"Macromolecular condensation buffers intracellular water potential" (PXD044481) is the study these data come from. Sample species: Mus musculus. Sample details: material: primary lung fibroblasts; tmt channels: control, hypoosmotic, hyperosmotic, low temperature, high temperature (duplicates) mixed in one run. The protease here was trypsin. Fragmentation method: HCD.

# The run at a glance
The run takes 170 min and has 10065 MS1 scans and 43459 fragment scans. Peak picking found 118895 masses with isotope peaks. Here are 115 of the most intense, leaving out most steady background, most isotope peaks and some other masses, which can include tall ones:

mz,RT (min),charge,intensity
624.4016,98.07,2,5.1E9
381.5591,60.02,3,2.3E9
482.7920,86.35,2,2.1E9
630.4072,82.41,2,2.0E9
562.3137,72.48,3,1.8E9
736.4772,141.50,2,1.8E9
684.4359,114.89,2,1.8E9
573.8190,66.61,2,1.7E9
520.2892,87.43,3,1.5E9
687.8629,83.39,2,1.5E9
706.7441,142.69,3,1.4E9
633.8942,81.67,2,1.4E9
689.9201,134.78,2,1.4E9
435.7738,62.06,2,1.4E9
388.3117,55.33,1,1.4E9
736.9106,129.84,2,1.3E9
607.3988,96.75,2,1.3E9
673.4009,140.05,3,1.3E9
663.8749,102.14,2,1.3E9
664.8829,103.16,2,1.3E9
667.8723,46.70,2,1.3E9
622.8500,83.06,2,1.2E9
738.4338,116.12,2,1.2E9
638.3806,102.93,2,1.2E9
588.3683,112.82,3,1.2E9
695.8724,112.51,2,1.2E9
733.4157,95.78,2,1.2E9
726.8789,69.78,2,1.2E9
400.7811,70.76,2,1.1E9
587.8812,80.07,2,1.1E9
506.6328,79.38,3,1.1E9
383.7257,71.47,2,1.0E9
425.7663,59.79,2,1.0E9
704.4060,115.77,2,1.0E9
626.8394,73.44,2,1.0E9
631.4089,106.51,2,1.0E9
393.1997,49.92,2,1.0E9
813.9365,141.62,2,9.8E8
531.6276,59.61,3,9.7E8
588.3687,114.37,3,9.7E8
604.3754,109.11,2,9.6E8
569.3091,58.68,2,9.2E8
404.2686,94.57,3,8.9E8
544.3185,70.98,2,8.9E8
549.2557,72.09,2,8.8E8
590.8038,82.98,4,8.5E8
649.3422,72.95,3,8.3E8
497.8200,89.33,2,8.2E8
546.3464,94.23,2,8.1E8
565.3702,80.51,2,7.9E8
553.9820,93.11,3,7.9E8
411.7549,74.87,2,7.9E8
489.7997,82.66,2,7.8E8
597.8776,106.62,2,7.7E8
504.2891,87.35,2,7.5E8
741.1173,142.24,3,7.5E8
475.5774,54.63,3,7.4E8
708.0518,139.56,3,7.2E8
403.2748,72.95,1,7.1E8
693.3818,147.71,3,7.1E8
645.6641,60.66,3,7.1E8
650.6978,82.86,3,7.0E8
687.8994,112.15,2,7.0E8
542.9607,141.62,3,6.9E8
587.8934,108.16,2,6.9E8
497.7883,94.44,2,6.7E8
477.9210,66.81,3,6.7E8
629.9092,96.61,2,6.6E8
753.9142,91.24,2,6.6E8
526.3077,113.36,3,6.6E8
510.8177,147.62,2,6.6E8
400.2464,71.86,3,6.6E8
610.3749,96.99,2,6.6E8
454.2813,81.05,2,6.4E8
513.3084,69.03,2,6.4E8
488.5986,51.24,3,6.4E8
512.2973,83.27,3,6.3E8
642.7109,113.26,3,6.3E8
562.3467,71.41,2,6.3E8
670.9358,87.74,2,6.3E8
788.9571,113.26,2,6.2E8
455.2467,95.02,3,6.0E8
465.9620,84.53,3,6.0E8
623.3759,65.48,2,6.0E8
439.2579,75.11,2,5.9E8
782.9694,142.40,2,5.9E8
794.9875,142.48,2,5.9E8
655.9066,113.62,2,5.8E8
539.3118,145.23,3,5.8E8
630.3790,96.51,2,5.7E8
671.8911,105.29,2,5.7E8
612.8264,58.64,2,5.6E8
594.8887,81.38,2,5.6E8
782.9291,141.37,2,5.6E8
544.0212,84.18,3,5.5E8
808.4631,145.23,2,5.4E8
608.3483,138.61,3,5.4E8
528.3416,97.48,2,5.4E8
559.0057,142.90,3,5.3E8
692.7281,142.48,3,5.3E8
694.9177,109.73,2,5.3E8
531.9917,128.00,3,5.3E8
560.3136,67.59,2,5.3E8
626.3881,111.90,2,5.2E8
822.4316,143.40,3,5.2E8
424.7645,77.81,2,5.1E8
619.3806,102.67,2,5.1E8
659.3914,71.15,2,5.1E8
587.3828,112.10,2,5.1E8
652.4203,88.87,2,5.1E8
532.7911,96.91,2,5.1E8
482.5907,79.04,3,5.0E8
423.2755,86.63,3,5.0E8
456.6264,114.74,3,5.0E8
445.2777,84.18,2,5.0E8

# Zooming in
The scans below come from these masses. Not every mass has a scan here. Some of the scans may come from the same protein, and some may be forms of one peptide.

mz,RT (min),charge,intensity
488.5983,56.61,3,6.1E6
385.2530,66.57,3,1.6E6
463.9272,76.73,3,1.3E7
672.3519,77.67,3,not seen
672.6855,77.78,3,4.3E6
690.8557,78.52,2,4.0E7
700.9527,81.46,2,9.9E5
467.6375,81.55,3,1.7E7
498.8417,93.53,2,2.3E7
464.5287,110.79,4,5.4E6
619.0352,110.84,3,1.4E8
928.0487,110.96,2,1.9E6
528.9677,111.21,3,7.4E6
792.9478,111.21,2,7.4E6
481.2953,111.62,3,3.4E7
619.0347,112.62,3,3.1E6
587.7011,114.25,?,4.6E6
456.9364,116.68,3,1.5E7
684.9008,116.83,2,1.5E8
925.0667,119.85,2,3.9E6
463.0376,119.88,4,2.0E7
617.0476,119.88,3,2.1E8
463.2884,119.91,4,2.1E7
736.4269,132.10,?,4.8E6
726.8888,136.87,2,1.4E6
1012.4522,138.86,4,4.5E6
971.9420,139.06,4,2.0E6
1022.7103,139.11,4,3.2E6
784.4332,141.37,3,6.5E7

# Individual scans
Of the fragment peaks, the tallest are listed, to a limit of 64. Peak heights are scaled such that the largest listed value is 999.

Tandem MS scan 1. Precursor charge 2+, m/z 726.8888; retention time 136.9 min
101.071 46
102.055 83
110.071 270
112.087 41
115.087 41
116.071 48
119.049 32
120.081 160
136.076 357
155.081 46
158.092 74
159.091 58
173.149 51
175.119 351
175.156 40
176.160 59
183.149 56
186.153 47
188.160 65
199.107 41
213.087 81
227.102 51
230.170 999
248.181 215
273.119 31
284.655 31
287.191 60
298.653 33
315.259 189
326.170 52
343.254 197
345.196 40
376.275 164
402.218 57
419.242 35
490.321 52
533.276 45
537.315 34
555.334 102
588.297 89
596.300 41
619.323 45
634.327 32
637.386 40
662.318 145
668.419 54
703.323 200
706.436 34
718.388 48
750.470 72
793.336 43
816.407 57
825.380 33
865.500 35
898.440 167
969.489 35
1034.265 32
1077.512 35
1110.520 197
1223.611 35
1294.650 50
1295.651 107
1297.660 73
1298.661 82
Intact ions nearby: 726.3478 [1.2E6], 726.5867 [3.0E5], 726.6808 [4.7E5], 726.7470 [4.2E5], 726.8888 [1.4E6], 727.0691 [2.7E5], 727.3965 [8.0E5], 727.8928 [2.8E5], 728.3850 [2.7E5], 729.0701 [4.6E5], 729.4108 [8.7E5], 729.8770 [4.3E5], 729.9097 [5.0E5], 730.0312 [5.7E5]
Identified fragments:
175.119: y1 +R
898.440: y7
1110.520: y9 +PD
343.254: b1 +(tmt)-L
555.334: b3 +PD
668.419: b4 +I
158.092: y1-NH3
273.119: y2-NH3
315.259: a1
326.170: internal PDI
101.071: Imm-Q
112.087: Imm-R-NH3
120.081: Imm-F
136.076: Imm-Y
230.170: intact tag
Peptide call: (tmt)-LPDIFQGYDR 0.90
Protein: Protein FAM91A1 (Fam91a1, Q3UVG3)

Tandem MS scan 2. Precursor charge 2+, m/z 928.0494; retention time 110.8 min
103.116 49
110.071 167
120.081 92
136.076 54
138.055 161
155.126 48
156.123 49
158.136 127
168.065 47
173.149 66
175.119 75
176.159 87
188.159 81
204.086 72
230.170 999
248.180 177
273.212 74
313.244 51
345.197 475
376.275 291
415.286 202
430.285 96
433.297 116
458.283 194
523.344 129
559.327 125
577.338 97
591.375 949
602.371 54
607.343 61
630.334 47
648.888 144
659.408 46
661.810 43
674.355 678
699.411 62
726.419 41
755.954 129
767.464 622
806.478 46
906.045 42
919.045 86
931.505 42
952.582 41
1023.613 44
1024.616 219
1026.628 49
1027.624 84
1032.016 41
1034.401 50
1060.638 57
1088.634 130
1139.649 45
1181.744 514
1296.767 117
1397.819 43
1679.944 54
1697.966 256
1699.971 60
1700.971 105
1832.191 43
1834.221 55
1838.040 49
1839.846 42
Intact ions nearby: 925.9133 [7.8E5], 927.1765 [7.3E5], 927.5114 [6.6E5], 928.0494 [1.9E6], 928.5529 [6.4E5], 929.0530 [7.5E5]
Identified fragments:
376.275: y1 +K(tmt)
523.344: y2 +F
767.464: y4 +PF
1181.744: y6 +GK(tmt)
591.375: y6^2
1296.767: y7 +N(deam)
648.888: y7^2
1397.819: y8 +T
699.411: y8^2
755.954: y9^2 +I
345.197: b1 +(tmt)-D
458.283: b2 +I
559.327: b3 +T
674.355: b4 +N(deam)
1088.634: b6 +GK(tmt)
430.285: a2
1060.638: a6
919.045: precursor-H2O^2
415.286: internal GK(tmt)
659.408: internal GK(tmt)PF
120.081: Imm-F
230.170: intact tag
Peptide call: (tmt)-DITN(deam)GK(tmt)PFFK(tmt) 0.99
Protein: Fibrillin-1 (Fbn1, Q61554)

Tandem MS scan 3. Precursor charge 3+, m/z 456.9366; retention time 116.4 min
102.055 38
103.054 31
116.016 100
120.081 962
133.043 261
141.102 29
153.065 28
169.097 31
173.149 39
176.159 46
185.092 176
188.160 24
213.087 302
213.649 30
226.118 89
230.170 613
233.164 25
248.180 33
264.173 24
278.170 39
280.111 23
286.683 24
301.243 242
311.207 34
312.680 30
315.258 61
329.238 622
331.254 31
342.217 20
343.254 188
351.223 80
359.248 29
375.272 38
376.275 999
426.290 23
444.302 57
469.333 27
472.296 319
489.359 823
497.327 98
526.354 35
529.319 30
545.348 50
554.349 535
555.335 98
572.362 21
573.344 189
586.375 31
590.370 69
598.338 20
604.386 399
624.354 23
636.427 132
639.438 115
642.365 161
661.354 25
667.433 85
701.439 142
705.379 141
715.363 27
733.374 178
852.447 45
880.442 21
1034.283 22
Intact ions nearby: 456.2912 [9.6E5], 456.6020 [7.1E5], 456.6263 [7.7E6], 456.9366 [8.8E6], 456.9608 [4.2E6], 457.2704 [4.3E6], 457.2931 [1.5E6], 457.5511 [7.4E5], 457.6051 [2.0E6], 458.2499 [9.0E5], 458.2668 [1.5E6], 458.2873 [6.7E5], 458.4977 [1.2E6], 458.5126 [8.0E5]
Identified fragments:
376.275: y1 +K(tmt)
489.359: y2 +L
636.427: y3 +F
343.254: b1 +(tmt)-L
472.296: b2 +E
573.344: b3 +T
733.374: b4 +C(cam)
880.442: b5 +F
359.248: y1-NH3
555.335: b3-H2O
715.363: b4-H2O
315.258: a1
444.302: a2
545.348: a3
705.379: a4
852.447: a5
102.055: Imm-E
120.081: Imm-F
133.043: Imm-C(cam)
230.170: intact tag
Peptide call: (tmt)-LETC(cam)FLK(tmt) 0.99
Protein: Fibrillin-1 (Fbn1, Q61554)
Looks chimeric with: (tmt)-VPAGLPDLK(tmt), charge 3, m/z 456.63; its peaks: b2 426.290, b3 497.327, b4 554.349, y3 604.386, b5 667.433, y4 701.439

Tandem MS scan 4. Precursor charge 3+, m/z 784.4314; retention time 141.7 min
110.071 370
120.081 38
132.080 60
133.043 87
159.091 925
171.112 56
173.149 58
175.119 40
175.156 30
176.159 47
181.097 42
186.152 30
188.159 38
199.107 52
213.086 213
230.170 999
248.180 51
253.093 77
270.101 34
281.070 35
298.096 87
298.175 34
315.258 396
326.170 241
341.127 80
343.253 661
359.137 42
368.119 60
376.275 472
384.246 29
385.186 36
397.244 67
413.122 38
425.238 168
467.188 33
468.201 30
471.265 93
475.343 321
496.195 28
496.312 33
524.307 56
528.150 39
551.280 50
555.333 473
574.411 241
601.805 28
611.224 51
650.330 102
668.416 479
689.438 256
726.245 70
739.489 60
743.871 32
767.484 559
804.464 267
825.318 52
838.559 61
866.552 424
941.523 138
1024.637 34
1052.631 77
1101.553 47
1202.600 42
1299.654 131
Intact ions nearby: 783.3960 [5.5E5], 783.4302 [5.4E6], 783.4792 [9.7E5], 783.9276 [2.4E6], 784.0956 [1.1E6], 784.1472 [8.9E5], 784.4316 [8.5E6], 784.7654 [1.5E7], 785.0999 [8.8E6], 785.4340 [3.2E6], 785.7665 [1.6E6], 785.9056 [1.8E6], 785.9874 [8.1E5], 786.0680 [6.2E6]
Identified fragments:
376.275: y1 +K(tmt)
475.343: y2 +V
574.411: y3 +V
689.438: y4 +D
804.464: y5 +D
941.523: y6 +H
471.265: y6^2
1101.553: y7 +C(cam)
551.280: y7^2
1202.600: y8 +T
601.805: y8^2
1299.654: y9 +P
650.330: y9^2
343.253: b1 +(tmt)-I
555.333: b3 +PD
668.416: b4 +I
767.484: b5 +V
866.552: b6 +V
1052.631: b7 +W
315.258: a1
739.489: a5
838.559: a6
1024.637: a7
171.112: internal PT-CO
181.097: internal PT-H2O
199.107: internal PT
213.086: internal PD
253.093: internal HD
270.101: internal C(cam)H-CO
298.096: internal C(cam)H
326.170: internal PDI
341.127: internal PTC(cam)-H2O
359.137: internal PTC(cam)
368.119: internal HDD
385.186: internal WPT
413.122: internal C(cam)HD
425.238: internal PDIV
467.188: internal HDDV
496.195: internal PTC(cam)H
524.307: internal PDIVV
528.150: internal C(cam)HDD
611.224: internal PTC(cam)HD
726.245: internal PTC(cam)HDD
110.071: Imm-H
133.043: Imm-C(cam)
159.091: Imm-W
230.170: intact tag
Peptide call: (tmt)-IPDIVVWPTC(cam)HDDVVK(tmt) 0.99
Protein: Alkyldihydroxyacetonephosphate synthase, peroxisomal (Agps, Q8C0I1)

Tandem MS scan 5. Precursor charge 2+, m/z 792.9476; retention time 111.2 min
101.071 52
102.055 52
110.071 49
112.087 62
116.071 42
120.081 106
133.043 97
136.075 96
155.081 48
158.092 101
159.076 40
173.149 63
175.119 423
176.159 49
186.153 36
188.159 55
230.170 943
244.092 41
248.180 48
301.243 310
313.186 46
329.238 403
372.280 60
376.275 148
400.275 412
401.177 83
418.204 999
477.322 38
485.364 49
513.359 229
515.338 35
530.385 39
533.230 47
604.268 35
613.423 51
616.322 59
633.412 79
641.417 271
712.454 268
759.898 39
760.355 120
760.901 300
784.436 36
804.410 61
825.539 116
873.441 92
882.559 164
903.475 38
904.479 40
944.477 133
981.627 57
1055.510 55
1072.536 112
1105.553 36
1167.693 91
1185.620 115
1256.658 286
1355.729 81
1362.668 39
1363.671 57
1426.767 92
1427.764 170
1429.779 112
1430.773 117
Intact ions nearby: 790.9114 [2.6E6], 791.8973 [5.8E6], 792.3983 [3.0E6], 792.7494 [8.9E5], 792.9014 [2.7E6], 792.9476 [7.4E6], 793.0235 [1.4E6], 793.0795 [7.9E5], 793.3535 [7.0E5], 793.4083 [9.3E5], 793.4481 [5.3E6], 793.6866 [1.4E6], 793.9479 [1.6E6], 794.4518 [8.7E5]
Identified fragments:
175.119: y1 +R
418.204: y4 +GGE
533.230: y5 +D
604.268: y6 +A
760.355: y8 +GV
873.441: y9 +L
944.477: y10 +A
1072.536: y11 +Q
1185.620: y12 +L
1256.658: y13 +A
329.238: b1 +(tmt)-V
400.275: b2 +A
513.359: b3 +L
641.417: b4 +Q
712.454: b5 +A
825.539: b6 +L
882.559: b7 +G
981.627: b8 +V
1167.693: b10 +AD
158.092: y1-NH3
401.177: y4-NH3
1055.510: y11-NH3
301.243: a1
372.280: a2
485.364: a3
613.423: a4
784.436: precursor-NH3^2
244.092: internal ADG
313.186: internal ALQ
101.071: Imm-Q
102.055: Imm-E
112.087: Imm-R-NH3
230.170: intact tag
Peptide call: (tmt)-VALQALGVADGGER 0.99
Protein: Phosphatidylinositol 3-kinase regulatory subunit beta (Pik3r2, O08908)

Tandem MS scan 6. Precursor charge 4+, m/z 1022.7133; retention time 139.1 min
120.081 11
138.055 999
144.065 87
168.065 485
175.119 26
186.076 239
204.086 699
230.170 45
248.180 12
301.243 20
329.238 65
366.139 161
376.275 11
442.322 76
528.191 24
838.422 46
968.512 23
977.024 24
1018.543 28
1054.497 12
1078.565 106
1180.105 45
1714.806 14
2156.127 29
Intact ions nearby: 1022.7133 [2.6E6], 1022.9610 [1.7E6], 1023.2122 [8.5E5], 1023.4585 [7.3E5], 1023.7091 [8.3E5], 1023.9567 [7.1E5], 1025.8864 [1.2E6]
Identified fragments:
175.119: y1 +R
838.422: y6
1054.497: y8 +TD
329.238: b1 +(tmt)-V
442.322: b2 +L
301.243: a1
138.055: HexNAc fragment oxonium
144.065: HexNAc fragment oxonium
168.065: HexNAc-2H2O oxonium
186.076: HexNAc-H2O oxonium
204.086: HexNAc oxonium
366.139: HexHexNAc oxonium
528.191: Hex2HexNAc oxonium
977.024: Y0^2
1078.565: Y1^2
1180.105: Y2^2
2156.127: Y1
120.081: Imm-F
230.170: intact tag
Peptide call: (tmt)-VLPFNVTDYC(cam)QLVR carrying about 2134 Da of N-glycan of unsettled composition, taking the precursor as the M+1 isotope peak 0.90
Protein: Fibrillin-1 (Fbn1, Q61554)

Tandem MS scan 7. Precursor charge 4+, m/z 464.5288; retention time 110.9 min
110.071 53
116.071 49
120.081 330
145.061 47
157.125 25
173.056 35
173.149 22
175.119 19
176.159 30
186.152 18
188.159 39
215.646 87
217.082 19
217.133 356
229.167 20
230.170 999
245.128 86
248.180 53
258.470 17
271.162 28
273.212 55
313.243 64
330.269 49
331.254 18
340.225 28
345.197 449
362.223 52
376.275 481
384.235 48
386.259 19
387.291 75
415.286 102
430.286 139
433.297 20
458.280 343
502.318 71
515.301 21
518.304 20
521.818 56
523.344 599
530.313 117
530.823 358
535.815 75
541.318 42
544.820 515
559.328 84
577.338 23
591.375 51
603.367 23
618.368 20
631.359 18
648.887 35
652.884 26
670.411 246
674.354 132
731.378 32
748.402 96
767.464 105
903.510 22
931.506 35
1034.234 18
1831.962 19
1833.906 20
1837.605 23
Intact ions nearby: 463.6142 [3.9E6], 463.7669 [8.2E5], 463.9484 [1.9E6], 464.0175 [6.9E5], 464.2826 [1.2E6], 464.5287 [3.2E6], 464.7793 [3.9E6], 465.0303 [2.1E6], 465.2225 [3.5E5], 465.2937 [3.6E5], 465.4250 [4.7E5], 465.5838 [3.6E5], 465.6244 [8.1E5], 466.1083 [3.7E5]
The same neutral mass as scan 2, in a different charge state and at about the same time. Shared peaks include scan 2's b2, b3, b4, y1, y2, y4, y6^2 and y7^2.
Identified fragments:
376.275: y1 +K(tmt)
523.344: y2 +F
670.411: y3 +F
767.464: y4 +P
384.235: y4^2
591.375: y6^2 +GK(tmt)
648.887: y7^2 +N(deam)
345.197: b1 +(tmt)-D
458.280: b2 +I
559.328: b3 +T
674.354: b4 +N(deam)
731.378: b5 +G
544.820: b6^2 +K(tmt)
541.318: b3-H2O
535.815: b6-H2O^2
430.286: a2
145.061: internal N(deam)G-CO
173.056: internal N(deam)G
217.082: internal TN(deam)
217.133: internal PF-CO
245.128: internal PF
387.291: internal GK(tmt)-CO
415.286: internal GK(tmt)
530.313: internal N(deam)GK(tmt)
631.359: internal TN(deam)GK(tmt)
120.081: Imm-F
230.170: intact tag
Peptide call: (tmt)-DITN(deam)GK(tmt)PFFK(tmt) 0.99
Protein: Fibrillin-1 (Fbn1, Q61554)

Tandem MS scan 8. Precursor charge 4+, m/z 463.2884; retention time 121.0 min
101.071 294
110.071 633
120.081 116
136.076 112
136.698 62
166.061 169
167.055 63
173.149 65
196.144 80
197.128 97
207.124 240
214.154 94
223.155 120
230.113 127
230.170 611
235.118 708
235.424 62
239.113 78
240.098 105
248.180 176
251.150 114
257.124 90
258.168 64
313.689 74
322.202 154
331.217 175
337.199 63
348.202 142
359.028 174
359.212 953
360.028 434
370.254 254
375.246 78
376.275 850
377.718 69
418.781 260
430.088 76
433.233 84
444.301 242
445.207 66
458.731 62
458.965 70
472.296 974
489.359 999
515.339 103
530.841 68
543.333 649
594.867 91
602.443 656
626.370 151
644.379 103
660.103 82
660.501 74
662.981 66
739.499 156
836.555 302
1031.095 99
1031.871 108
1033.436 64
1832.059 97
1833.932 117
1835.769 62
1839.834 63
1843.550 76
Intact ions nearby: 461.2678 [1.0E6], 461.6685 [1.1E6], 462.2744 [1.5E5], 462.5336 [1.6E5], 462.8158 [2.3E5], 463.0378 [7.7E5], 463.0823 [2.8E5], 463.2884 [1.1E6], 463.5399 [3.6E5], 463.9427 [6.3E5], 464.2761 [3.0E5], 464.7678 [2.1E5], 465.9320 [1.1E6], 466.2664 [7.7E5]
Identified fragments:
376.275: y1 +K(tmt)
489.359: y2 +L
602.443: y3 +L
739.499: y4 +H
370.254: y4^2
836.555: y5 +P
418.781: y5^2
359.212: b1 +(tmt)-E
472.296: b2 +L
543.333: b3 +A
644.379: b4 +T
530.841: y7-NH3^2
594.867: y8-NH3^2
626.370: b4-H2O
331.217: a1
444.301: a2
515.339: a3
207.124: internal PH-CO
223.155: internal HL-CO
230.113: internal TQ
235.118: internal PH
251.150: internal HL
257.124: internal QQ
348.202: internal LPH
101.071: Imm-Q
110.071: Imm-H
230.170: intact tag
Peptide call: (tmt)-ELATQQLPHLLK(tmt) with an M+1 precursor 0.99
Protein: Protein S100-A13 (S100a13, P97352)

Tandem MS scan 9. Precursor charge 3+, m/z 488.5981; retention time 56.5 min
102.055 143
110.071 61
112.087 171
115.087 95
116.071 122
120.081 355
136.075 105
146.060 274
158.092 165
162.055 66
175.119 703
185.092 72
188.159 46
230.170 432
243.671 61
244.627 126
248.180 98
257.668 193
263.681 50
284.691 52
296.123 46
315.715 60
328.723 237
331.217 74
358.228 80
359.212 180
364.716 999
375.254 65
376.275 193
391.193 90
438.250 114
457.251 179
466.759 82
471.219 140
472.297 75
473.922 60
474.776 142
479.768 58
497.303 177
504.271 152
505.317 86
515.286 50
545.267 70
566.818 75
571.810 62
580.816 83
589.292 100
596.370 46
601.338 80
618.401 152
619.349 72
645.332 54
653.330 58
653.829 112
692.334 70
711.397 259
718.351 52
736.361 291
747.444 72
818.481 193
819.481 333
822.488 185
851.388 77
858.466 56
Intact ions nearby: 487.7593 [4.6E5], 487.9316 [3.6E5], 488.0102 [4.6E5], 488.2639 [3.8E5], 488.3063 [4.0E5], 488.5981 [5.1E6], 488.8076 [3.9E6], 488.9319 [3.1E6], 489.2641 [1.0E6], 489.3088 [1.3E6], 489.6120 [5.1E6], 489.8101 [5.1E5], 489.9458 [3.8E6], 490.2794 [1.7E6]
Identified fragments:
175.119: y1 +R
391.193: y3 +SE
244.627: y4^2 +P
589.292: y5 +T
736.361: y6 +F
851.388: y7 +D
358.228: b1 +(tmt)-Q
257.668: b2^2 +R
364.716: b4^2 +VD
438.250: b5^2 +F
580.816: b8^2 +TPS
645.332: b9^2 +E
158.092: y1-NH3
471.219: y4-NH3
718.351: y6-H2O
545.267: y9-NH3^2
497.303: b2-NH3
596.370: b3-NH3
711.397: b4-NH3
858.466: b5-NH3
479.768: b6-H2O^2
571.810: b8-H2O^2
185.092: internal PS
102.055: Imm-E
112.087: Imm-R-NH3
120.081: Imm-F
230.170: intact tag
Peptide call: (tmt)-QRVDFTPSER 0.99
Protein: Vacuolar protein sorting-associated protein 18 homolog (Vps18, Q8R307)

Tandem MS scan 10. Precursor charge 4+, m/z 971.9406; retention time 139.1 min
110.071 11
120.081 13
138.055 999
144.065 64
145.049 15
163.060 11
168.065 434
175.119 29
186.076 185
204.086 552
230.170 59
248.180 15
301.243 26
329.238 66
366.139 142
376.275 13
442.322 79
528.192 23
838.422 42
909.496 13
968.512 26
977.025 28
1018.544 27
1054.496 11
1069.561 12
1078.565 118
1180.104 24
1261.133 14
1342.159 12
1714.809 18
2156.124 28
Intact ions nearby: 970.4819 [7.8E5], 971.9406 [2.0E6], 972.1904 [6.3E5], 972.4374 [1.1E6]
Identified fragments:
175.119: y1 +R
838.422: y6
1054.496: y8 +TD
329.238: b1 +(tmt)-V
442.322: b2 +L
301.243: a1
138.055: HexNAc fragment oxonium
144.065: HexNAc fragment oxonium
168.065: HexNAc-2H2O oxonium
186.076: HexNAc-H2O oxonium
204.086: HexNAc oxonium
366.139: HexHexNAc oxonium
528.192: Hex2HexNAc oxonium
977.025: Y0^2
1078.565: Y1^2
1180.104: Y2^2
1261.133: Y3^2
1342.159: Y4^2
2156.124: Y1
120.081: Imm-F
230.170: intact tag
Peptide call: (tmt)-VLPFNVTDYC(cam)QLVR plus an N-glycan near 1931 Da; its composition is open, taking the precursor as the M+1 isotope peak 0.90
Protein: Fibrillin-1 (Fbn1, Q61554)

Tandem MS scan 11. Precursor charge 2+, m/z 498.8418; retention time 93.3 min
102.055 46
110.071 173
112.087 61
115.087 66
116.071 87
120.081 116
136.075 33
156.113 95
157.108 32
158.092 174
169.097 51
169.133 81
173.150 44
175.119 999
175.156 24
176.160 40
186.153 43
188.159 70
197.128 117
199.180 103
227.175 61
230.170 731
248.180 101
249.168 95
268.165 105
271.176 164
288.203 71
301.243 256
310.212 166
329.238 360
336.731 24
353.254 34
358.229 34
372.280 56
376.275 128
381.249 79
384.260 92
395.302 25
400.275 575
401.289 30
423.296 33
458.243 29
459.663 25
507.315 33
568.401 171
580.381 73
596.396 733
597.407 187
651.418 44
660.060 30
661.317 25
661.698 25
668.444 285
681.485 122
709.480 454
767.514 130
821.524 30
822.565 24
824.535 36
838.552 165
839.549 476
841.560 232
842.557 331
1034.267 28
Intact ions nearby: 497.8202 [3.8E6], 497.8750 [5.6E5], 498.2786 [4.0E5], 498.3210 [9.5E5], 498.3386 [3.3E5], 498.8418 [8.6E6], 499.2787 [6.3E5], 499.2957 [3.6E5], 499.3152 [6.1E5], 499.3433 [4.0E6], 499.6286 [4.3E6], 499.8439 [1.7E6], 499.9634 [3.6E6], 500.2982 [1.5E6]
Identified fragments:
175.119: y1 +R
288.203: y2 +I
401.289: y3 +L
597.407: y5 +PV
668.444: y6 +A
329.238: b1 +(tmt)-V
400.275: b2 +A
596.396: b4 +PV
709.480: b5 +L
822.565: b6 +I
157.108: y1-H2O
158.092: y1-NH3
271.176: y2-NH3
384.260: y3-NH3
580.381: y5-NH3
651.418: y6-NH3
301.243: a1
372.280: a2
568.401: a4
681.485: a5
169.097: internal AP
169.133: internal PV-CO
197.128: internal PV
199.180: internal LI-CO
227.175: internal LI
268.165: internal APV
310.212: internal PVL
381.249: internal APVL
423.296: internal PVLI
112.087: Imm-R-NH3
230.170: intact tag
Peptide call: (tmt)-VAPVLIR 0.90
Protein: Glycylpeptide N-tetradecanoyltransferase 1 (Nmt1, O70310) (or a close relative)

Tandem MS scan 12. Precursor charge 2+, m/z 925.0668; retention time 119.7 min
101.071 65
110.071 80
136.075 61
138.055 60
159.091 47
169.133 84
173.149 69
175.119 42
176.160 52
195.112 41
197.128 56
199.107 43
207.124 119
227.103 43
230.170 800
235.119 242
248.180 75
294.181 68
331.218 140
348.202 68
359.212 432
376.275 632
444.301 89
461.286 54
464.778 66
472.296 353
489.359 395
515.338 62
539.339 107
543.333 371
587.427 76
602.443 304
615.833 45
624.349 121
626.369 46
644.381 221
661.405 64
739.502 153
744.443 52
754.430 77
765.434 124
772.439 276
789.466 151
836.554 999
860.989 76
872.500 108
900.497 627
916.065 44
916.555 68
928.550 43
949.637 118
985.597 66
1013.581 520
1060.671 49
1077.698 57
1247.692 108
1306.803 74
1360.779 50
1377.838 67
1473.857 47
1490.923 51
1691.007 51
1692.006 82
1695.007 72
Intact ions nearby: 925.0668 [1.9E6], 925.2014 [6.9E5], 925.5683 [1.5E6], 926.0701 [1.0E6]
Identified fragments:
376.275: y1 +K(tmt)
489.359: y2 +L
602.443: y3 +L
739.502: y4 +H
836.554: y5 +P
949.637: y6 +L
1077.698: y7 +Q
1306.803: y9 +TQ
1377.838: y10 +A
1490.923: y11 +L
359.212: b1 +(tmt)-E
472.296: b2 +L
543.333: b3 +A
644.381: b4 +T
772.439: b5 +Q
900.497: b6 +Q
1013.581: b7 +L
1247.692: b9 +PH
624.349: b9^2
1360.779: b10 +L
1473.857: b11 +L
1060.671: y7-NH3
626.369: b4-H2O
754.430: b5-H2O
615.833: b9-NH3^2
331.218: a1
444.301: a2
515.338: a3
744.443: a5
872.500: a6
916.065: precursor-H2O^2
916.555: precursor-NH3^2
207.124: internal PH-CO
235.119: internal PH
348.202: internal LPH
461.286: internal LPHL
101.071: Imm-Q
110.071: Imm-H
230.170: intact tag
Peptide call: (tmt)-ELATQQLPHLLK(tmt) 0.99
Protein: Protein S100-A13 (S100a13, P97352)

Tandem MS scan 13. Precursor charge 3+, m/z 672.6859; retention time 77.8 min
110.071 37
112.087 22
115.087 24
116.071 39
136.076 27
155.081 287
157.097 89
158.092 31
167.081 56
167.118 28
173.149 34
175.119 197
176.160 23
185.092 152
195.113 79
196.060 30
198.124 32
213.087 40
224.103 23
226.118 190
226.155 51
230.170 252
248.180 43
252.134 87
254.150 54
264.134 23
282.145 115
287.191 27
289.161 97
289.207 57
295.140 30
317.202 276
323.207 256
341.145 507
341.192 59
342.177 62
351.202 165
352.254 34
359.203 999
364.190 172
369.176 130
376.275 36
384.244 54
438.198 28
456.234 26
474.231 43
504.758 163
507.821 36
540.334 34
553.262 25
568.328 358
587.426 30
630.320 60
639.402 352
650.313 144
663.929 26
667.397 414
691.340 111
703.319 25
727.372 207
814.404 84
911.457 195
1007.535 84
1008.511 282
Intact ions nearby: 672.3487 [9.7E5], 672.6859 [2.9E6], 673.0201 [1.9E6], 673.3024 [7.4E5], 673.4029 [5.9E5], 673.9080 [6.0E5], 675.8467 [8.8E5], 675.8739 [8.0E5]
Identified fragments:
175.119: y1 +R
359.203: y3 +PS
474.231: y4 +D
630.320: y6 +GV
727.372: y7 +P
364.190: y7^2
814.404: y8 +S
911.457: y9 +P
456.234: y9^2
1008.511: y10 +P
504.758: y10^2
317.202: b1 +(tmt)-S
568.328: b4 +PPG
667.397: b5 +V
1007.535: b9
158.092: y1-NH3
341.192: y3-H2O
342.177: y3-NH3
553.262: y11-H2O^2
289.207: a1
540.334: a4
639.402: a5
155.081: internal PG
157.097: internal GV
167.081: internal PS-H2O
167.118: internal PP-CO
185.092: internal PS
195.113: internal PP
213.087: internal DP
226.118: internal PGA
252.134: internal PPG
254.150: internal PGV
264.134: internal PPS-H2O
282.145: internal PPS
341.145: internal PGAD
351.202: internal PPGV
369.176: internal PGVD
438.198: internal PGADP
112.087: Imm-R-NH3
230.170: intact tag
Peptide call: (tmt)-SPPGVPGADPPSPGVDPSR with an M+1 precursor 0.99
Protein: Hexosyltransferase (mKIAA1402, Q80TE1)

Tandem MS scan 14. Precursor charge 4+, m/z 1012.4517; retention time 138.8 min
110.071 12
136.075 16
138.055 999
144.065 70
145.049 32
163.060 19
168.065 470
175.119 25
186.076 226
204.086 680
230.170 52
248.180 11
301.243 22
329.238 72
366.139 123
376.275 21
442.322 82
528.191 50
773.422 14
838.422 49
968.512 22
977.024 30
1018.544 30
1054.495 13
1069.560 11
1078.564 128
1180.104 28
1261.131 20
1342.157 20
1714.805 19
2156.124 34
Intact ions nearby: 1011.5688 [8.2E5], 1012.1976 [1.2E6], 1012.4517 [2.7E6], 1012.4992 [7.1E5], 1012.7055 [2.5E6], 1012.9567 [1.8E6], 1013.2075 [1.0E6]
Identified fragments:
175.119: y1 +R
838.422: y6
1054.495: y8 +TD
329.238: b1 +(tmt)-V
442.322: b2 +L
301.243: a1
138.055: HexNAc fragment oxonium
144.065: HexNAc fragment oxonium
168.065: HexNAc-2H2O oxonium
186.076: HexNAc-H2O oxonium
204.086: HexNAc oxonium
366.139: HexHexNAc oxonium
528.191: Hex2HexNAc oxonium
977.024: Y0^2
1078.564: Y1^2
1180.104: Y2^2
1261.131: Y3^2
1342.157: Y4^2
2156.124: Y1
136.075: Imm-Y
230.170: intact tag
Peptide call: (tmt)-VLPFNVTDYC(cam)QLVR plus an N-glycan near 2093 Da; its composition is open, taking the precursor as the M+1 isotope peak 0.90
Protein: Fibrillin-1 (Fbn1, Q61554)

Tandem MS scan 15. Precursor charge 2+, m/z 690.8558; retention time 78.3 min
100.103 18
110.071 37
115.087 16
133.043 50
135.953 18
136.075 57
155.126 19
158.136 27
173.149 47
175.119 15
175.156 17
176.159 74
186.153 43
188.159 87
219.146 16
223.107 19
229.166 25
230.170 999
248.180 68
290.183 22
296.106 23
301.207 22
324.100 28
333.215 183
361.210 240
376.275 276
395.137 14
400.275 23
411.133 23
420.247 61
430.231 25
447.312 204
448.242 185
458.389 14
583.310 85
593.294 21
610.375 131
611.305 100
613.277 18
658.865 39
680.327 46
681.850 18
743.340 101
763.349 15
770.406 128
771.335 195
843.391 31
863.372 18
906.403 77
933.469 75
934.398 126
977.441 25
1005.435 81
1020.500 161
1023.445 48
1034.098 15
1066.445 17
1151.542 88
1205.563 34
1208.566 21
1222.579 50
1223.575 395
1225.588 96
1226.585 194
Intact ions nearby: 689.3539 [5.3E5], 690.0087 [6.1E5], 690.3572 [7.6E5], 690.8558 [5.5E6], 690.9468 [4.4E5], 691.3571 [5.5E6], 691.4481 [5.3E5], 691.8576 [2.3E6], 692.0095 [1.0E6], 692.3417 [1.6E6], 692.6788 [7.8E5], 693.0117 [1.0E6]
Identified fragments:
376.275: y1 +K(tmt)
447.312: y2 +A
610.375: y3 +Y
770.406: y4 +C(cam)
933.469: y5 +Y
1020.500: y6 +S
361.210: b1 +(tmt)-M
448.242: b2 +S
611.305: b3 +Y
771.335: b4 +C(cam)
934.398: b5 +Y
1005.435: b6 +A
430.231: b2-H2O
593.294: b3-H2O
333.215: a1
420.247: a2
583.310: a3
743.340: a4
906.403: a5
977.441: a6
681.850: precursor-H2O^2
296.106: internal YC(cam)-CO
324.100: internal YC(cam)
395.137: internal C(cam)YA
411.133: internal SYC(cam)
133.043: Imm-C(cam)
136.075: Imm-Y
230.170: intact tag
Peptide call: (tmt)-MSYC(cam)YAK(tmt) 0.99
Protein: Fibrillin-1 (Fbn1, Q61554)

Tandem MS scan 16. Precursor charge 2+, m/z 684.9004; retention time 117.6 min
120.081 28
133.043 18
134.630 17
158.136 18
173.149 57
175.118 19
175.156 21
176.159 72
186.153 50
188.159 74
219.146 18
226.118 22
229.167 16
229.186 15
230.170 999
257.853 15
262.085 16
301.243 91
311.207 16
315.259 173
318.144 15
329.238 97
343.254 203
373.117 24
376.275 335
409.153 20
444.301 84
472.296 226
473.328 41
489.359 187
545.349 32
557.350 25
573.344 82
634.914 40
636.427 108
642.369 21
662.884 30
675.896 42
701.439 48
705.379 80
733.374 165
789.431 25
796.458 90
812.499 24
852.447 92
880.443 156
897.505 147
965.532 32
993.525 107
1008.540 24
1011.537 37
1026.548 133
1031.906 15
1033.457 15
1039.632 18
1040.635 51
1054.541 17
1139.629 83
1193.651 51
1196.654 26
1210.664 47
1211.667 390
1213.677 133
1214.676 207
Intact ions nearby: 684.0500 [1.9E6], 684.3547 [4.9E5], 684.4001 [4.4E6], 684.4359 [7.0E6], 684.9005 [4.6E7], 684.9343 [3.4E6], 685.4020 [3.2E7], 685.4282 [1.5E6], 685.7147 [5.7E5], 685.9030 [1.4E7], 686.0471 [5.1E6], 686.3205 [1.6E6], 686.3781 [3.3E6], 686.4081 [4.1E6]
The same neutral mass as scan 3, at another charge. Shared peaks include that scan's b1, b2, b3, b4, b5, y1, y2 and y3.
Identified fragments:
376.275: y1 +K(tmt)
489.359: y2 +L
636.427: y3 +F
796.458: y4 +C(cam)
897.505: y5 +T
1026.548: y6 +E
343.254: b1 +(tmt)-L
472.296: b2 +E
573.344: b3 +T
733.374: b4 +C(cam)
880.443: b5 +F
993.525: b6 +L
1008.540: y6-H2O
315.259: a1
444.301: a2
545.349: a3
705.379: a4
852.447: a5
965.532: a6
675.896: precursor-H2O^2
262.085: internal TC(cam)
409.153: internal TC(cam)F
120.081: Imm-F
133.043: Imm-C(cam)
230.170: intact tag
Peptide call: (tmt)-LETC(cam)FLK(tmt) 0.99
Protein: Fibrillin-1 (Fbn1, Q61554)

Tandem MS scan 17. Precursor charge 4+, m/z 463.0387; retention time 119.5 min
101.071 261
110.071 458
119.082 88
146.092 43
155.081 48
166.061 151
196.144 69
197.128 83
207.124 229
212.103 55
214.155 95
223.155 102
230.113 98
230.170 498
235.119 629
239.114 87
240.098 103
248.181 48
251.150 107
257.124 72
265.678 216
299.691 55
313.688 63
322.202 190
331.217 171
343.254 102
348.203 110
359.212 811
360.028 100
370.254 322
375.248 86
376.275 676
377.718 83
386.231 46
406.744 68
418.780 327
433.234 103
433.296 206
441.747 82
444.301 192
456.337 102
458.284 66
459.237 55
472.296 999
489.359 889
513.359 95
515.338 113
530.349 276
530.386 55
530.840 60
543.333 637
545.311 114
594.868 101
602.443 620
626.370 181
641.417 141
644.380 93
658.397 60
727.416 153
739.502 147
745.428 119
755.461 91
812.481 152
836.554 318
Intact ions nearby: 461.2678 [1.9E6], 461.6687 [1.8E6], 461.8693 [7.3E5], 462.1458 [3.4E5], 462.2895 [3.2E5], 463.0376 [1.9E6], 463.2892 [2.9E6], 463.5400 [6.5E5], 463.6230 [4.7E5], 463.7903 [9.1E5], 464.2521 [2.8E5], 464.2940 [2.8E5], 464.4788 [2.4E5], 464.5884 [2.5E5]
The same neutral mass as scan 12, in a different charge state and at about the same time. Recurring here: that scan's b2, b3, b4, y1, y2, y3, y4 and y5.
Identified fragments:
376.275: y1 +K(tmt)
489.359: y2 +L
602.443: y3 +L
739.502: y4 +H
370.254: y4^2
836.554: y5 +P
418.780: y5^2
359.212: b1 +(tmt)-E
472.296: b2 +L
543.333: b3 +A
644.380: b4 +T
530.840: y7-NH3^2
594.868: y8-NH3^2
626.370: b4-H2O
331.217: a1
444.301: a2
515.338: a3
207.124: internal PH-CO
212.103: internal TQ-H2O
223.155: internal HL-CO
230.113: internal TQ
235.119: internal PH
251.150: internal HL
257.124: internal QQ
348.203: internal LPH
101.071: Imm-Q
110.071: Imm-H
230.170: intact tag
Peptide call: (tmt)-ELATQQLPHLLK(tmt) 0.99
Protein: Protein S100-A13 (S100a13, P97352)

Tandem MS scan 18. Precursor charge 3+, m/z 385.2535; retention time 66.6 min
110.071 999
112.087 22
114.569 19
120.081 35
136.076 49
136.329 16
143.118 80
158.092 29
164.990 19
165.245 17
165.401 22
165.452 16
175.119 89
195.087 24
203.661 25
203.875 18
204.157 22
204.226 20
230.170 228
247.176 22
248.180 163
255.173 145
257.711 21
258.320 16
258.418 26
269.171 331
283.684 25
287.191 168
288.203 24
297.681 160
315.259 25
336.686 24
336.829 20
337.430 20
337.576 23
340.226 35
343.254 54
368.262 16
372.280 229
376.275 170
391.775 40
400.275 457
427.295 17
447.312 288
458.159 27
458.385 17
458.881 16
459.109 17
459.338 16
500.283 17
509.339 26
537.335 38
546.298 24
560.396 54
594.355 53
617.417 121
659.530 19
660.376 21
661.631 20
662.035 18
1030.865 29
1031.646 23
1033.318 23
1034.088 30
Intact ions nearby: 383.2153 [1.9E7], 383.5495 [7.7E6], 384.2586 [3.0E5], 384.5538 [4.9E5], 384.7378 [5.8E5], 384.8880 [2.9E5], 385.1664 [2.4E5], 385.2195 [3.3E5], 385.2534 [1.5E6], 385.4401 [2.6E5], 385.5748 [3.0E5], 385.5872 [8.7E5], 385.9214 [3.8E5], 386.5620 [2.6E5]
Identified fragments:
376.275: y1 +K(tmt)
447.312: y2 +A
560.396: y3 +L
617.417: y4 +G
287.191: b1 +(tmt)-G
400.275: b2 +I
537.335: b3 +H
269.171: b3^2
594.355: b4 +G
297.681: b4^2
372.280: a2
509.339: a3
195.087: internal HG
110.071: Imm-H
230.170: intact tag
Peptide call: (tmt)-GIHGLAK(tmt) 0.98
Protein: Flap endonuclease 1 (Fen1, P39749)

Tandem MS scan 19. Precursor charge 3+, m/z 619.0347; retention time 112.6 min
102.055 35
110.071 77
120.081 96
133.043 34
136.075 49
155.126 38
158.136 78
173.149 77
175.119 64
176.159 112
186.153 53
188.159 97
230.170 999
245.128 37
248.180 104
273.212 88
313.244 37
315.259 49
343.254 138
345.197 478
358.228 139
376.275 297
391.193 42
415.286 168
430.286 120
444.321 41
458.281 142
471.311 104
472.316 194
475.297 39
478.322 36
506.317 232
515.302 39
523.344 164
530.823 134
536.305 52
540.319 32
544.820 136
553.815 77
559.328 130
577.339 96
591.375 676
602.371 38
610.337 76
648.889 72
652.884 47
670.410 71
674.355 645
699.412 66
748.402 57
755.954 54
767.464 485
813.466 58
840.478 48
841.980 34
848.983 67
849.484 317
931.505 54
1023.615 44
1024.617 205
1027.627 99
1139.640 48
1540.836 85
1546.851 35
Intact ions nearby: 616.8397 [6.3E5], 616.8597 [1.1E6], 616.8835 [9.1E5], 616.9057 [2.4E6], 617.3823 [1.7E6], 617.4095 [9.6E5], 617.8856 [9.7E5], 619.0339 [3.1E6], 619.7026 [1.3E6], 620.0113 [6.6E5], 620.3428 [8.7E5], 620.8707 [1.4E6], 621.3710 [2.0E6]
Same neutral mass as scan 2, in a different charge state, but 2 min later. Shared peaks include that scan's b4, y1, y2, y4, y6^2, y7^2, y8^2 and y9^2.
Identified fragments:
376.275: y1 +K(tmt)
523.344: y2 +F
670.410: y3 +F
767.464: y4 +P
591.375: y6^2 +GK(tmt)
648.889: y7^2 +N(deam)
699.412: y8^2 +T
755.954: y9^2 +I
345.197: b1 +(tmt)-D
458.281: b2 +I
559.328: b3 +T
674.355: b4 +N(deam)
544.820: b6^2 +GK(tmt)
506.317: y2-NH3
536.305: b6-NH3^2
430.286: a2
245.128: internal PF
415.286: internal GK(tmt)
120.081: Imm-F
230.170: intact tag
Peptide call: (tmt)-DITN(deam)GK(tmt)PFFK(tmt) 0.99
Protein: Fibrillin-1 (Fbn1, Q61554)

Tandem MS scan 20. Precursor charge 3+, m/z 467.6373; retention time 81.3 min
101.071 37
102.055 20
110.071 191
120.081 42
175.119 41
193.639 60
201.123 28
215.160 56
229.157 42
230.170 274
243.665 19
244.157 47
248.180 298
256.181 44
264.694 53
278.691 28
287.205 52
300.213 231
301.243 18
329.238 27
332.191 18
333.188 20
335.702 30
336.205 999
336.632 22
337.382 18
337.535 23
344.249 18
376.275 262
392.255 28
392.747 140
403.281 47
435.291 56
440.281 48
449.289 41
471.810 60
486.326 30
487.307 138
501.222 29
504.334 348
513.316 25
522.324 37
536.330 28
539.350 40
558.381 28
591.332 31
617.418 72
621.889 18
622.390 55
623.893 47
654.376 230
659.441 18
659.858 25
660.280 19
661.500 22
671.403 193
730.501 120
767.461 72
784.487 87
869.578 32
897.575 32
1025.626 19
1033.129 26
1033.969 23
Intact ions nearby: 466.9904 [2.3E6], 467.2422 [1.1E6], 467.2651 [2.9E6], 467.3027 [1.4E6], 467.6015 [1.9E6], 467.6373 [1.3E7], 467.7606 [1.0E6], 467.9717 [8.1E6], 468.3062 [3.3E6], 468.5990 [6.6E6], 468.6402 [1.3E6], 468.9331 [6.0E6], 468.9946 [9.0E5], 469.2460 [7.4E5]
Identified fragments:
376.275: y1 +K(tmt)
504.334: y2 +Q
617.418: y3 +I
730.501: y4 +L
193.639: b1^2 +(tmt)-R
229.157: b2^2 +A
278.691: b3^2 +V
671.403: b4 +D
336.205: b4^2
784.487: b5 +L
392.747: b5^2
897.575: b6 +I
449.289: b6^2
1025.626: b7 +Q
513.316: b7^2
486.326: y2-H2O
487.307: y2-NH3
244.157: y2-NH3^2
440.281: b2-NH3
539.350: b3-NH3
654.376: b4-NH3
767.461: b5-NH3
869.578: a6
101.071: Imm-Q
230.170: intact tag
Peptide call: (tmt)-RAVDLIQK(tmt) 0.99
Protein: Flap endonuclease 1 (Fen1, P39749)

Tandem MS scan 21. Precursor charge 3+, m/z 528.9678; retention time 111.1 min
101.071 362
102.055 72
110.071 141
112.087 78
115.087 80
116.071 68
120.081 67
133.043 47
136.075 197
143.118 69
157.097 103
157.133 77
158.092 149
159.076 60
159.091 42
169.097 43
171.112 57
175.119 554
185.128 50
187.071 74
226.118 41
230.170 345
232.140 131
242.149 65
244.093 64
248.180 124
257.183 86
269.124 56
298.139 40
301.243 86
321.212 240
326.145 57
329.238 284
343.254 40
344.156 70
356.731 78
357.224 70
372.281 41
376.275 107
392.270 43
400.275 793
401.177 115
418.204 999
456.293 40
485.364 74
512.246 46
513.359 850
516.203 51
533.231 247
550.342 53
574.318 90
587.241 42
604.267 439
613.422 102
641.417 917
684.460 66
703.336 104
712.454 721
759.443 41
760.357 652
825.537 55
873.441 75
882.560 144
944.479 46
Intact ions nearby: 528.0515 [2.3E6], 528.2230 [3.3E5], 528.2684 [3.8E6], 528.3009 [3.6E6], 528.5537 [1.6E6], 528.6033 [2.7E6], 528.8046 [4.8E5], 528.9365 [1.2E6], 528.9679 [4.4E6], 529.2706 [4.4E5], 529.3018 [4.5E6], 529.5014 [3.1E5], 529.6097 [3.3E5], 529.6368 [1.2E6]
The same neutral mass as scan 5, at another charge and at about the same time. Recurring here: scan 5's b7, y1, y4, y5, y6, y8, y9 and y10.
Identified fragments:
175.119: y1 +R
418.204: y4 +GGE
533.231: y5 +D
604.267: y6 +A
703.336: y7 +V
760.357: y8 +G
873.441: y9 +L
944.479: y10 +A
329.238: b1 +(tmt)-V
400.275: b2 +A
513.359: b3 +L
641.417: b4 +Q
712.454: b5 +A
825.537: b6 +L
882.560: b7 +G
158.092: y1-NH3
344.156: y3-NH3
401.177: y4-NH3
516.203: y5-NH3
587.241: y6-NH3
301.243: a1
372.281: a2
485.364: a3
613.422: a4
684.460: a5
143.118: internal LG-CO
157.097: internal GV
157.133: internal AL-CO
159.076: internal AD-CO
171.112: internal LG
185.128: internal AL
187.071: internal AD
242.149: internal LQ
244.093: internal ADG
101.071: Imm-Q
102.055: Imm-E
112.087: Imm-R-NH3
230.170: intact tag
Peptide call: (tmt)-VALQALGVADGGER 0.99
Protein: Phosphatidylinositol 3-kinase regulatory subunit beta (Pik3r2, O08908)

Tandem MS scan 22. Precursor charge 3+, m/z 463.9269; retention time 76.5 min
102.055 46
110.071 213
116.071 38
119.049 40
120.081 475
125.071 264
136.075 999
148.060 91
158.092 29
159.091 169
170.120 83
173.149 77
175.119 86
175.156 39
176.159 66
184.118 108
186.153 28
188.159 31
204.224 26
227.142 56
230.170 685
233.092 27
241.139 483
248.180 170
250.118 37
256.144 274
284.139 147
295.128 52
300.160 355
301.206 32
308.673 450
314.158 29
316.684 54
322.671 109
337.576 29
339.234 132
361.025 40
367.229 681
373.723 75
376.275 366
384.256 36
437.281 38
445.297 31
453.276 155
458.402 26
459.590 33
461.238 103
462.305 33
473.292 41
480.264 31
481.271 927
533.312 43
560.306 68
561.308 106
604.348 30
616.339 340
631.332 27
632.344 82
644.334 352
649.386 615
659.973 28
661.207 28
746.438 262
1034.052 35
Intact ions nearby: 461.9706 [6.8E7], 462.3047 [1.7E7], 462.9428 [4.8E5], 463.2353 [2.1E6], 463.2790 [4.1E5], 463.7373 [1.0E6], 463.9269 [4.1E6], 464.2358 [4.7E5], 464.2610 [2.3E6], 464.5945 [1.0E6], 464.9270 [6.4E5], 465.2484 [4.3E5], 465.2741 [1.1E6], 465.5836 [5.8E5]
Identified fragments:
376.275: y1 +K(tmt)
649.386: y3 +WS
746.438: y4 +P
373.723: y4^2
367.229: b1 +(tmt)-H
184.118: b1^2
481.271: b2 +N
241.139: b2^2
644.334: b3 +Y
322.671: b3^2
445.297: y2-H2O
316.684: y3-NH3^2
314.158: b3-NH3^2
339.234: a1
453.276: a2
616.339: a3
256.144: internal PW-CO
284.139: internal PW
110.071: Imm-H
136.075: Imm-Y
159.091: Imm-W
230.170: intact tag
Peptide call: (tmt)-HNYPWSK(tmt) 0.90
Protein: Protein FAM91A1 (Fam91a1, Q3UVG3)

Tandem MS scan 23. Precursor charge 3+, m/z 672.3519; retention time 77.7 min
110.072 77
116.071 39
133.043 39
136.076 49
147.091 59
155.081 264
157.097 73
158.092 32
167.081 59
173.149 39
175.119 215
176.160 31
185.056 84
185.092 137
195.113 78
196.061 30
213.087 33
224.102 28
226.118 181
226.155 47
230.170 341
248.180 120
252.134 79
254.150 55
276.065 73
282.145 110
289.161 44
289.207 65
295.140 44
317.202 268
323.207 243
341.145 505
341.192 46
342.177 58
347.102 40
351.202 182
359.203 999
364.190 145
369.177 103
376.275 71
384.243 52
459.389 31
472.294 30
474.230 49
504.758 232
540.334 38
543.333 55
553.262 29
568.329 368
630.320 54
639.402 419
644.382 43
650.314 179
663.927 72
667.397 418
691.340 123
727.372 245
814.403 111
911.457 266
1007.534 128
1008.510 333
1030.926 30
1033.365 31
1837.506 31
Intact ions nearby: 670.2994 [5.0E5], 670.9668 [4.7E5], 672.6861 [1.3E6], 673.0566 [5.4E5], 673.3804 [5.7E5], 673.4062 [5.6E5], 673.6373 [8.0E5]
Identified fragments:
175.119: y1 +R
359.203: y3 +PS
474.230: y4 +D
630.320: y6 +GV
727.372: y7 +P
364.190: y7^2
814.403: y8 +S
911.457: y9 +P
1008.510: y10 +P
504.758: y10^2
317.202: b1 +(tmt)-S
568.329: b4 +PPG
667.397: b5 +V
1007.534: b9
158.092: y1-NH3
341.192: y3-H2O
342.177: y3-NH3
553.262: y11-H2O^2
289.207: a1
540.334: a4
639.402: a5
155.081: internal PG
157.097: internal GV
167.081: internal PS-H2O
185.092: internal PS
195.113: internal PP
213.087: internal DP
226.118: internal PGA
252.134: internal PPG
254.150: internal PGV
282.145: internal PPS
341.145: internal PGAD
351.202: internal PPGV
369.177: internal PGVD
230.170: intact tag
Peptide call: (tmt)-SPPGVPGADPPSPGVDPSR 0.99
Protein: Hexosyltransferase (mKIAA1402, Q80TE1)

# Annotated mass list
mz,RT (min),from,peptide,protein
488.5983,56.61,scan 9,(tmt)-QRVDFTPSER,Vps18
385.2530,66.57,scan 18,(tmt)-GIHGLAK(tmt),Fen1
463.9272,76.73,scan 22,(tmt)-HNYPWSK(tmt),Fam91a1
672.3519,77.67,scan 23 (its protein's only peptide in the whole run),(tmt)-SPPGVPGADPPSPGVDPSR,Hexosyltransferase (Q80TE1) (rests on one peptide)
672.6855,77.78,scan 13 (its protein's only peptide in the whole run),(tmt)-SPPGVPGADPPSPGVDPSR with an M+1 precursor,Hexosyltransferase (Q80TE1) (rests on one peptide)
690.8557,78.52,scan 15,(tmt)-MSYC(cam)YAK(tmt),Fbn1
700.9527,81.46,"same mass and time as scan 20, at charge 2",(tmt)-RAVDLIQK(tmt),Fen1
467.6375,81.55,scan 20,(tmt)-RAVDLIQK(tmt),Fen1
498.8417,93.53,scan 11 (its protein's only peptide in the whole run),(tmt)-VAPVLIR,Nmt1 (or a close relative) (rests on one peptide)
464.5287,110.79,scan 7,(tmt)-DITN(deam)GK(tmt)PFFK(tmt),Fbn1
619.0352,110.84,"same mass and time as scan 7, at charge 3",(tmt)-DITN(deam)GK(tmt)PFFK(tmt),Fbn1
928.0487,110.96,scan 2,(tmt)-DITN(deam)GK(tmt)PFFK(tmt),Fbn1
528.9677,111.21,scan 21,(tmt)-VALQALGVADGGER,Pik3r2
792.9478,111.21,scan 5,(tmt)-VALQALGVADGGER,Pik3r2
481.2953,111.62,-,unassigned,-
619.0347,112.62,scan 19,(tmt)-DITN(deam)GK(tmt)PFFK(tmt),Fbn1
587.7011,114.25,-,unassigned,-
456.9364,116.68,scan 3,(tmt)-LETC(cam)FLK(tmt),Fbn1
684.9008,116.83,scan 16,(tmt)-LETC(cam)FLK(tmt),Fbn1
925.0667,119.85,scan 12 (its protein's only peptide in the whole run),(tmt)-ELATQQLPHLLK(tmt),S100a13 (rests on one peptide)
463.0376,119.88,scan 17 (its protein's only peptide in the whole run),(tmt)-ELATQQLPHLLK(tmt),S100a13 (rests on one peptide)
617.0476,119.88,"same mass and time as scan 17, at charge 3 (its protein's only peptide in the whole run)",(tmt)-ELATQQLPHLLK(tmt),S100a13 (rests on one peptide)
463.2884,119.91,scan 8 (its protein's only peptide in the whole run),(tmt)-ELATQQLPHLLK(tmt) with an M+1 precursor,S100a13 (rests on one peptide)
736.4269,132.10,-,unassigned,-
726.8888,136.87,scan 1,(tmt)-LPDIFQGYDR,Fam91a1
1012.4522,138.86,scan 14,"(tmt)-VLPFNVTDYC(cam)QLVR carrying about 2093 Da of N-glycan of unsettled composition, taking the precursor as the M+1 isotope peak",Fbn1
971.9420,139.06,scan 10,"(tmt)-VLPFNVTDYC(cam)QLVR, glycosylated (about 1931 Da of glycan, composition uncertain), taking the precursor as the M+1 isotope peak",Fbn1
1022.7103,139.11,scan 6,"(tmt)-VLPFNVTDYC(cam)QLVR, glycosylated (about 2134 Da of glycan, composition uncertain), taking the precursor as the M+1 isotope peak",Fbn1
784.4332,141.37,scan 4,(tmt)-IPDIVVWPTC(cam)HDDVVK(tmt),Agps

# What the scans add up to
- Scans 1 and 22: 2 peptides of Protein FAM91A1 (Fam91a1, Q3UVG3). These scans cover residues 11-17 and 560-569 of its 837 residues.
- Scans 2, 3, 6, 7, 10, 14, 15, 16 and 19: 4 peptides of Fibrillin-1 (Fbn1, Q61554). These scans cover residues 446-459, 957-963, 1020-1029 and 2060-2066 of its 2873 residues.
- Scans 18 and 20: 2 peptides of Flap endonuclease 1 (Fen1, P39749). These scans cover residues 2-8 and 243-250 of its 378 residues.